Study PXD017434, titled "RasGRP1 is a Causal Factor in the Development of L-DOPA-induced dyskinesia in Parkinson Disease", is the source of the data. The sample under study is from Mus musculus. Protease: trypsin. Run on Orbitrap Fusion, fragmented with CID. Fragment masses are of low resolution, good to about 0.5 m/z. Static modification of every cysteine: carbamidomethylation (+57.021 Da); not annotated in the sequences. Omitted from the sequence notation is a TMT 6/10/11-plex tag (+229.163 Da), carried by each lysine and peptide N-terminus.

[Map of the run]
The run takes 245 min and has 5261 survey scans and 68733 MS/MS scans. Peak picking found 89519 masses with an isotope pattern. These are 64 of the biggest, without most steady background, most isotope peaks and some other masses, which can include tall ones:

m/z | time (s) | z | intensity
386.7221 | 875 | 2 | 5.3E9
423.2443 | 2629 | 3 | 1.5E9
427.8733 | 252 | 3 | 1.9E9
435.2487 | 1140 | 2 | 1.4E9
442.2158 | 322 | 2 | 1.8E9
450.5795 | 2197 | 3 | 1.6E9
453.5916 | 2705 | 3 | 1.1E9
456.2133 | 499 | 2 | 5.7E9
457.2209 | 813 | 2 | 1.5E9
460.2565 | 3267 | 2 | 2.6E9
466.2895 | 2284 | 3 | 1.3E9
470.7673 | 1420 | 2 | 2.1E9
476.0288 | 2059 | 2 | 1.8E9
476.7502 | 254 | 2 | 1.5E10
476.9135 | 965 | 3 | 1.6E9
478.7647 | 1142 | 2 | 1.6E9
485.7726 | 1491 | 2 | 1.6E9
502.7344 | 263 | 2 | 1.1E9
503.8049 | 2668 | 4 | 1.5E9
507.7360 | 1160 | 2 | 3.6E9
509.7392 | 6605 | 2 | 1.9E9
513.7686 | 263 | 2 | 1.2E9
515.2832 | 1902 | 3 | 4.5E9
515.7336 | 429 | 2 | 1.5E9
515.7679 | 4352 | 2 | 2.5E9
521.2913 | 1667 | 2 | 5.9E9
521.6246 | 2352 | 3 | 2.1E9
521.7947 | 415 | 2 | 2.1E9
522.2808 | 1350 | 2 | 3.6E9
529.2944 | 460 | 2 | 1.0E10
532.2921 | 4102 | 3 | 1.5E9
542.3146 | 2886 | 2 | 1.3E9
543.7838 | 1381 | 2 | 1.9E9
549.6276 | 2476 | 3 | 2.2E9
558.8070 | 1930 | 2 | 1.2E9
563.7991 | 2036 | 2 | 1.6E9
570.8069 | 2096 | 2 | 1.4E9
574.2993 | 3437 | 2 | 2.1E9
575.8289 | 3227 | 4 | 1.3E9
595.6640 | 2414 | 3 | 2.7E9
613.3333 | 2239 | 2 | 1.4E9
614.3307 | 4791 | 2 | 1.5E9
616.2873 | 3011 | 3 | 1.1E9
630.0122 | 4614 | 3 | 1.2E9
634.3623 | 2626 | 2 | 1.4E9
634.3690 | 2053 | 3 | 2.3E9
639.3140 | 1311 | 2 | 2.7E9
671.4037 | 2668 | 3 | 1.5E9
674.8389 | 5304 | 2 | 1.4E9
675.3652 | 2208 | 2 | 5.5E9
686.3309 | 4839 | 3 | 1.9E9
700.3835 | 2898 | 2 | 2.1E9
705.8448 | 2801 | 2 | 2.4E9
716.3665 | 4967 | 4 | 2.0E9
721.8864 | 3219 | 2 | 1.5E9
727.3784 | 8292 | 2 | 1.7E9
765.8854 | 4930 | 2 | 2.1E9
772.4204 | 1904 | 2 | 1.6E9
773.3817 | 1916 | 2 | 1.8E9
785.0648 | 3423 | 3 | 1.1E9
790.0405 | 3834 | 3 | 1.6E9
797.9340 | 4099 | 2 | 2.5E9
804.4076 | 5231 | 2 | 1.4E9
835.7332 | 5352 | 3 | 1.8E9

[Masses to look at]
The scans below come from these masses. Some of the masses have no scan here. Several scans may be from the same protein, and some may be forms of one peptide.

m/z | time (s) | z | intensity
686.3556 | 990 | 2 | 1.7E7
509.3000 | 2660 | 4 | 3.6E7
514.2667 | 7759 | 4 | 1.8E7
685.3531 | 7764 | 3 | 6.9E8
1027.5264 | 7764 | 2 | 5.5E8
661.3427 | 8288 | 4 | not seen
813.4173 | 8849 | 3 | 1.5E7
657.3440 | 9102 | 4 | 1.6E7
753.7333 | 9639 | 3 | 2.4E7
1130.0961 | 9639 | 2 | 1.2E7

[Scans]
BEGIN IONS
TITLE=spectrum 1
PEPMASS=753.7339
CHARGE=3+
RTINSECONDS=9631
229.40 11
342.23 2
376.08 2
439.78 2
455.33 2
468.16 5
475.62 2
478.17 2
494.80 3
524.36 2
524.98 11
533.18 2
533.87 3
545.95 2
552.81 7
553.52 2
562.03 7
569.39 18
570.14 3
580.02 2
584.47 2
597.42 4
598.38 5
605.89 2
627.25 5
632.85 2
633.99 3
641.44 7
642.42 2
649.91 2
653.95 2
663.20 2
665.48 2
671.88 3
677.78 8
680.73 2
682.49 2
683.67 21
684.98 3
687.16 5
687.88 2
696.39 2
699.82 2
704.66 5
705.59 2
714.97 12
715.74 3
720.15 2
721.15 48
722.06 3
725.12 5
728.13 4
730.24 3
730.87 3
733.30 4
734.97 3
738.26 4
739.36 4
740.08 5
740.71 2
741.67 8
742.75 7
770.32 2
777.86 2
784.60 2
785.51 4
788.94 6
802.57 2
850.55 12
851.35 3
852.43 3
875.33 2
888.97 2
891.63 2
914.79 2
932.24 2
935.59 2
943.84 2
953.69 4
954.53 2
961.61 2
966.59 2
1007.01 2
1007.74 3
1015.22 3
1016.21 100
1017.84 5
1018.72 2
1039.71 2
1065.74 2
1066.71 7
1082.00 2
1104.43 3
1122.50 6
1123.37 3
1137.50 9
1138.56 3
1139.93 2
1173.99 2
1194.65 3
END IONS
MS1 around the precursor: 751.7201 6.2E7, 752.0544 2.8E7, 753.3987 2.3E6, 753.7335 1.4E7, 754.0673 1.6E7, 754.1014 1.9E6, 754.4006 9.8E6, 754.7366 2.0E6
Assigned peaks: y2 229.40, b8-H2O 2+ 524.98, y8 2+ 562.03, b9 2+ or y3-NH3 569.39, y9 2+ 597.42, y10 2+ 653.95, y4 683.67, y11 2+ 704.66, prec-H3PO4 3+ 721.15, y5 850.55, y5 isotope 851.35, b7 953.69, b7 isotope 954.53, b15 2+ 1016.21, b8 1066.71, b9 1137.50, b9 isotope 1138.56, b10 1194.65
Peptide: TGMYVATLAGSQS[Phospho]PKPL (95%)
Source protein: Sodium-dependent proline transporter (Slc6a7, Q6PGE7)

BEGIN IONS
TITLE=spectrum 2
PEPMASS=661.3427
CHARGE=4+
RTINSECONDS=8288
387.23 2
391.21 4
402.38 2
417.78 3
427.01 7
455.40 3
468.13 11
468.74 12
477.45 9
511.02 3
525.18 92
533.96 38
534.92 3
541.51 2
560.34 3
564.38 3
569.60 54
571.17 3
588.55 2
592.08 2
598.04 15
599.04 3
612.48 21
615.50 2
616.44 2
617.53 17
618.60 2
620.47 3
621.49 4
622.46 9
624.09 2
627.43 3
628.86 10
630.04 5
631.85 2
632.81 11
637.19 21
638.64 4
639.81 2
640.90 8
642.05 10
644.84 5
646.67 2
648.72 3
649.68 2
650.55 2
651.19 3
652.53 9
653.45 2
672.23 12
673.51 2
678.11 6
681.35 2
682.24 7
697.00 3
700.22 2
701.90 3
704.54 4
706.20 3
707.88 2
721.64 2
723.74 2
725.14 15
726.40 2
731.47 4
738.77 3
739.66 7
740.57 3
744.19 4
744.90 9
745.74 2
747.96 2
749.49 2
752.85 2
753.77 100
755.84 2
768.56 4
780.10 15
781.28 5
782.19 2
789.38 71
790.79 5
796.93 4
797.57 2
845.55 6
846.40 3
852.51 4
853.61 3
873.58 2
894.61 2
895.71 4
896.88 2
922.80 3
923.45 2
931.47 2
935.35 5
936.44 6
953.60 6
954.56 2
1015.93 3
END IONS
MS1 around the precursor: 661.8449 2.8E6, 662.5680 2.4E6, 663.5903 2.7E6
Compared with scan 1, the neutral mass is about 383.16 Da heavier. Shared peaks include that scan's b7. Shifted by that mass, divided by the ion's charge: scan 1's y2 to 612.48 (y5 here), y8 2+ to 753.77 (y11 2+ here).
Assigned peaks: b7 2+ 477.45, y7 2+ or b8 2+ 533.96, b9 2+ 569.60, b10 2+ or y14 3+ 598.04, y5 612.48, y8 2+ 617.53, prec-H3PO4 4+ 637.19, y10 2+ 725.14, y11 2+ 753.77, b13-H2O 2+ or y12-H2O 2+ 780.10, b6 852.51, b7 953.60, b7 isotope 954.56
Peptide: TGMYVATLAGSQS[Phospho]PKPLM[Oxidation]VH (90%); else TGMYVATLAGS[Phospho]QSPKPLM[Oxidation]VH (5%)
The fragments leave the site open.
Source protein: Sodium-dependent proline transporter (Slc6a7, Q6PGE7)

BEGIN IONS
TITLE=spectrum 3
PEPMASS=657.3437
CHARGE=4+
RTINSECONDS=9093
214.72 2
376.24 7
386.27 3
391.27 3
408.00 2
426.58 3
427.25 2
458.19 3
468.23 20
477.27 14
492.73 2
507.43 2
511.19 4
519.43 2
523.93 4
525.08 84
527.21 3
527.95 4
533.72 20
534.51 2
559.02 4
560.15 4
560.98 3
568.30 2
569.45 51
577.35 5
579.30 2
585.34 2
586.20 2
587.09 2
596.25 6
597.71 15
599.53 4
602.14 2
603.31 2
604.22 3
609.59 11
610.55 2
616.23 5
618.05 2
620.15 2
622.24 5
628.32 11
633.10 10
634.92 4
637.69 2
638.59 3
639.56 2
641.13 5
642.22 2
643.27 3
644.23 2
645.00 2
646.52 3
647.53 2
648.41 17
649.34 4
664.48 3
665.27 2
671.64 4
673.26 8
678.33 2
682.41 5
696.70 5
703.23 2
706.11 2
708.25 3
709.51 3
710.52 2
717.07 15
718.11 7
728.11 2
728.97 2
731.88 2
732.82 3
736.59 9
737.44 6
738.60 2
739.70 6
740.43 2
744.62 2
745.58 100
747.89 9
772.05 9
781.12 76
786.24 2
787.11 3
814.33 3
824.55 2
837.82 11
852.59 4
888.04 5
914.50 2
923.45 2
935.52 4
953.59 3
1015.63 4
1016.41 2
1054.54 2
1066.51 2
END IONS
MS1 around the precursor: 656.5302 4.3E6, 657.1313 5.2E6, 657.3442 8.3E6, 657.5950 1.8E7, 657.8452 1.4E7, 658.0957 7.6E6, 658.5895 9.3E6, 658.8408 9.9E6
Against scan 2, this peptide measures about 16.00 Da lighter. The peaks in common include scan 2's b6 and b9 2+. Moved by the same mass, divided by the ion's charge: that scan's y5 to 596.25, y8 2+ to 609.59, y10 2+ to 717.07, y11 2+ to 745.58.
Assigned peaks: y3 386.27, y6 2+ or b7 2+ 477.27, b3 519.43, b8 2+ 533.72, b9 2+ 569.45, y5 596.25, b10 2+ 597.71, y8 2+ 609.59, prec-H3PO4 4+ 633.10, y9 2+ 673.26, b4 682.41, y10 2+ 717.07, y11-H2O 2+ 736.59, y11 2+ 745.58, y12-H2O 2+ 772.05, y12 2+ 781.12, y13 2+ or b14 2+ 837.82, b6 852.59, y14 2+ 888.04, b16-H3PO4 2+ 1015.63
Peptide: TGMYVATLAGSQS[Phospho]PKPLMVH (98%)
Source protein: Sodium-dependent proline transporter (Slc6a7, Q6PGE7)

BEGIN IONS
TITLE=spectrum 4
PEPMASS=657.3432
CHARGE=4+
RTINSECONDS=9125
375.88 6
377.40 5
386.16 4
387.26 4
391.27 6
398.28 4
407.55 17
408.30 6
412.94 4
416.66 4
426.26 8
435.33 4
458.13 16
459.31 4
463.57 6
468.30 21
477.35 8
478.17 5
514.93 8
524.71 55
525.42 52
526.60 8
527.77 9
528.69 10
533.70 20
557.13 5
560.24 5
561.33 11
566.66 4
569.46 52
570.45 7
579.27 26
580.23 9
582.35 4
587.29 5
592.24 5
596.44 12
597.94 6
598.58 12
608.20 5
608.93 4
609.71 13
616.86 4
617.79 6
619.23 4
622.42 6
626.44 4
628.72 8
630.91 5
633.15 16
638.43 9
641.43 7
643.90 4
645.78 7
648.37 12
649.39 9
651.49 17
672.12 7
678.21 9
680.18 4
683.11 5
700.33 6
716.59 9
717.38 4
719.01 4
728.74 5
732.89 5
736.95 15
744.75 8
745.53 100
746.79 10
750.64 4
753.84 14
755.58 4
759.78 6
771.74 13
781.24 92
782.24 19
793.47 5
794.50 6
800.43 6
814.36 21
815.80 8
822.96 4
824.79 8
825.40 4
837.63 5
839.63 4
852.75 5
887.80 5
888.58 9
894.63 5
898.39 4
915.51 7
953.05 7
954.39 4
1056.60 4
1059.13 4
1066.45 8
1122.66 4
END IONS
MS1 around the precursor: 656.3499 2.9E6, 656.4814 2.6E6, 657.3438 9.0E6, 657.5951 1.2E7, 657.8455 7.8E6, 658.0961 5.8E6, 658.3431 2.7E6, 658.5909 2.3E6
Same precursor as scan 3. Shared peaks include that scan's b9 2+, y3, y5 and y11 2+.
Assigned peaks: y3 386.16, y6 2+ or b7 2+ 477.35, b9 2+ 569.46, y5 596.44, prec-H3PO4 4+ 633.15, y11 2+ 745.53, y12 2+ or b5 781.24, b8 1066.45
Peptide: TGMYVATLAGSQS[Phospho]PKPLMVH (95%)
Source protein: Sodium-dependent proline transporter (Slc6a7, Q6PGE7)

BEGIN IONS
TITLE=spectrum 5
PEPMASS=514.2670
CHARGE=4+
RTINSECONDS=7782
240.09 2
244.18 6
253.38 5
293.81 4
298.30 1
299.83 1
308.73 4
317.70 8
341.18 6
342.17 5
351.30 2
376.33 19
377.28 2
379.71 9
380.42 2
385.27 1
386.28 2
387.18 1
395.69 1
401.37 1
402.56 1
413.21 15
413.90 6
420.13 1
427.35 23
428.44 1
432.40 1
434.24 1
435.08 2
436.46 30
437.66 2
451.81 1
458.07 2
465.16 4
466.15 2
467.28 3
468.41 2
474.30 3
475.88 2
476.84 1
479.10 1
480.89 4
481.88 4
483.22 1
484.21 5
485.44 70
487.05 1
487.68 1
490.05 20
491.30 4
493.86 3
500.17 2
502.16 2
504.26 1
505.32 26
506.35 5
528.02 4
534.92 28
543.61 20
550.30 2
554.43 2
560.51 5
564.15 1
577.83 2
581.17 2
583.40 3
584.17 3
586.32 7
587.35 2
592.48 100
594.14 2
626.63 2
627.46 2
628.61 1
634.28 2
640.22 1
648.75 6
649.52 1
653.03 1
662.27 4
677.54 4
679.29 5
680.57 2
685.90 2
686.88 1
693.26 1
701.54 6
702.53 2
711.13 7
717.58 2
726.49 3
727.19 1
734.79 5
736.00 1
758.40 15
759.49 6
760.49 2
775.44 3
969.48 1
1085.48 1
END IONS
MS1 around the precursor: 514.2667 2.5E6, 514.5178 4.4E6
Assigned peaks: y1 376.33, y4 2+ 379.71, y5 2+ 436.46, b2 505.32, b2 isotope 506.35, b8 2+ or b3 592.48, y4 758.40, y4 isotope 759.49, y11 2+ 775.44
Peptide: M[Oxidation]QSFSEVELHNMK (95%)
Source protein: Dystroglycan 1 (Dag1, Q62165)

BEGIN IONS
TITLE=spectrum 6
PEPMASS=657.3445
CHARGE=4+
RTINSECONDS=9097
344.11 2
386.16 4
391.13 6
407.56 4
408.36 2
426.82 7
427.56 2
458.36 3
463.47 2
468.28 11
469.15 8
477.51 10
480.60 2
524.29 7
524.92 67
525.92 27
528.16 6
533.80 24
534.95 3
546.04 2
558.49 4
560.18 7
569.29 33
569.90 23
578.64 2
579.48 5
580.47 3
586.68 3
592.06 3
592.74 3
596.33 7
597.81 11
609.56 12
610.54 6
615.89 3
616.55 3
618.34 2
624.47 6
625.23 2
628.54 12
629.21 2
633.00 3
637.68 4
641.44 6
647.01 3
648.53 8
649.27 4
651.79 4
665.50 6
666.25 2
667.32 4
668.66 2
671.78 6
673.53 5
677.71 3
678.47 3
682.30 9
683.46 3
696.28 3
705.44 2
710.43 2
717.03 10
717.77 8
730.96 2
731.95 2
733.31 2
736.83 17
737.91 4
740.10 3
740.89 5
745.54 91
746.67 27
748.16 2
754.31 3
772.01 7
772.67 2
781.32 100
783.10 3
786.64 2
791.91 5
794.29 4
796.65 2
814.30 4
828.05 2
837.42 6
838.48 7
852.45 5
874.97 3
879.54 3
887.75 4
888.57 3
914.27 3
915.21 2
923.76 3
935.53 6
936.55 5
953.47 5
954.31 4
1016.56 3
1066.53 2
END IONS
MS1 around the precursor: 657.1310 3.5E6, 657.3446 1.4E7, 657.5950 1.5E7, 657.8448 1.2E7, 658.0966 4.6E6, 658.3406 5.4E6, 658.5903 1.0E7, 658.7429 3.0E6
The same precursor as scan 3 and at about the same time. Shared peaks include scan 3's b8 2+, b9 2+, b10 2+, y3, y5, y8 2+, y10 2+ and y11 2+.
Assigned peaks: y3 386.16, y6 2+ or b7 2+ 477.51, b8 2+ 533.80, b9 2+ 569.29, y5 596.33, b10 2+ 597.81, y8 2+ 609.56, b4 682.30, b4 isotope 683.46, y10 2+ 717.03, y11-NH3 2+ or y11-H2O 2+ 736.83, y11 2+ 745.54, b5 or y12 2+ 781.32, b6 852.45, b8 1066.53
Peptide: TGMYVATLAGSQS[Phospho]PKPLMVH (98%)
Source protein: Sodium-dependent proline transporter (Slc6a7, Q6PGE7)

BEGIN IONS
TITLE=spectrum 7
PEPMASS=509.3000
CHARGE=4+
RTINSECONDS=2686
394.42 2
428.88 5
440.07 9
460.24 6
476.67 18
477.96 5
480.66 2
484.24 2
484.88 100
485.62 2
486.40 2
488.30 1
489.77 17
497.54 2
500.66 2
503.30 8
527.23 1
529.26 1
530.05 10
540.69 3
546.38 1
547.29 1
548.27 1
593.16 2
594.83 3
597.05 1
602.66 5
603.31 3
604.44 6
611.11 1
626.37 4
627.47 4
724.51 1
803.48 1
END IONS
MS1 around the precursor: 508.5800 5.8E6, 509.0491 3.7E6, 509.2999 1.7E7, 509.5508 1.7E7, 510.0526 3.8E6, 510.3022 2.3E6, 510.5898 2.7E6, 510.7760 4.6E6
Assigned peaks: nothing assigned
Peptide: no reliable match

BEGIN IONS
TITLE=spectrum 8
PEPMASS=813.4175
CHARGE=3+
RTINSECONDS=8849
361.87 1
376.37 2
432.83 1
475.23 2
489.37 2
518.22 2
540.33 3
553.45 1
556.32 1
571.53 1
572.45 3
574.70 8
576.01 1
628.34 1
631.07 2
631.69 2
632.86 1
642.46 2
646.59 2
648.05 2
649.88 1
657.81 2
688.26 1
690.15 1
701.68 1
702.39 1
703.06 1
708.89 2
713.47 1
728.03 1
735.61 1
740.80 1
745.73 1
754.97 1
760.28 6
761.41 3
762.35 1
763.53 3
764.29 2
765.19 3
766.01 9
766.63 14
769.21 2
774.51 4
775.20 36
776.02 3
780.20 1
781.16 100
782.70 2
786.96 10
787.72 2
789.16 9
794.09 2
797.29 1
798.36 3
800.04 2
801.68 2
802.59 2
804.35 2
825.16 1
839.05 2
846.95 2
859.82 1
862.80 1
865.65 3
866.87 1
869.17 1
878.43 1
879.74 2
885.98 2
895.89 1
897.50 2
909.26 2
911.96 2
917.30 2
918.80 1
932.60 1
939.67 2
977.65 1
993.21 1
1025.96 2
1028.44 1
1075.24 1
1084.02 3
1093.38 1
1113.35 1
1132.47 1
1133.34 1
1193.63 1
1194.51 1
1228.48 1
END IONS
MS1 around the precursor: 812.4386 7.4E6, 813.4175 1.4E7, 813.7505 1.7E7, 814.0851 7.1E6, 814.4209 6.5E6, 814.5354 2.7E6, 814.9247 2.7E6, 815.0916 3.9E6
Assigned peaks: b7-H3PO4 2+ 574.70, prec-H3PO4 3+ 781.16, b16-H3PO4 2+ 1084.02
Peptide: KYGGITS[Phospho]FENTAIEVDR (85%); else KYGGIT[Phospho]SFENTAIEVDR (15%)
The fragments leave the site open.
Source protein: Sodium-dependent proline transporter (Slc6a7, Q6PGE7)

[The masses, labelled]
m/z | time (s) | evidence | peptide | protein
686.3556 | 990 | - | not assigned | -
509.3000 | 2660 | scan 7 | not assigned | -
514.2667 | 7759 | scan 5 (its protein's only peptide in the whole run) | M[Oxidation]QSFSEVELHNMK | Dag1 (rests on one peptide)
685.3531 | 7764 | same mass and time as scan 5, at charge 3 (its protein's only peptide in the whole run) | M[Oxidation]QSFSEVELHNMK | Dag1 (rests on one peptide)
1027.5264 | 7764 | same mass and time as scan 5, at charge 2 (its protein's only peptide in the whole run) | M[Oxidation]QSFSEVELHNMK | Dag1 (rests on one peptide)
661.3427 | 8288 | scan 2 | TGMYVATLAGSQS[Phospho]PKPLM[Oxidation]VH (site uncertain) | Slc6a7
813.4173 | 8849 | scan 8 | KYGGITS[Phospho]FENTAIEVDR (site uncertain) | Slc6a7
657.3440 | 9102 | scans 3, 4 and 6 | TGMYVATLAGSQS[Phospho]PKPLMVH | Slc6a7
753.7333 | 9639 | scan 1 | TGMYVATLAGSQS[Phospho]PKPL | Slc6a7
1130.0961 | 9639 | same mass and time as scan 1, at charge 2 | TGMYVATLAGSQS[Phospho]PKPL | Slc6a7

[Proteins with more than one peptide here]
- Scans 1, 2, 3, 4, 6 and 8: 3 peptides of Sodium-dependent proline transporter (Slc6a7, Q6PGE7). These scans cover residues 588-607 and 610-626 of its 637 residues.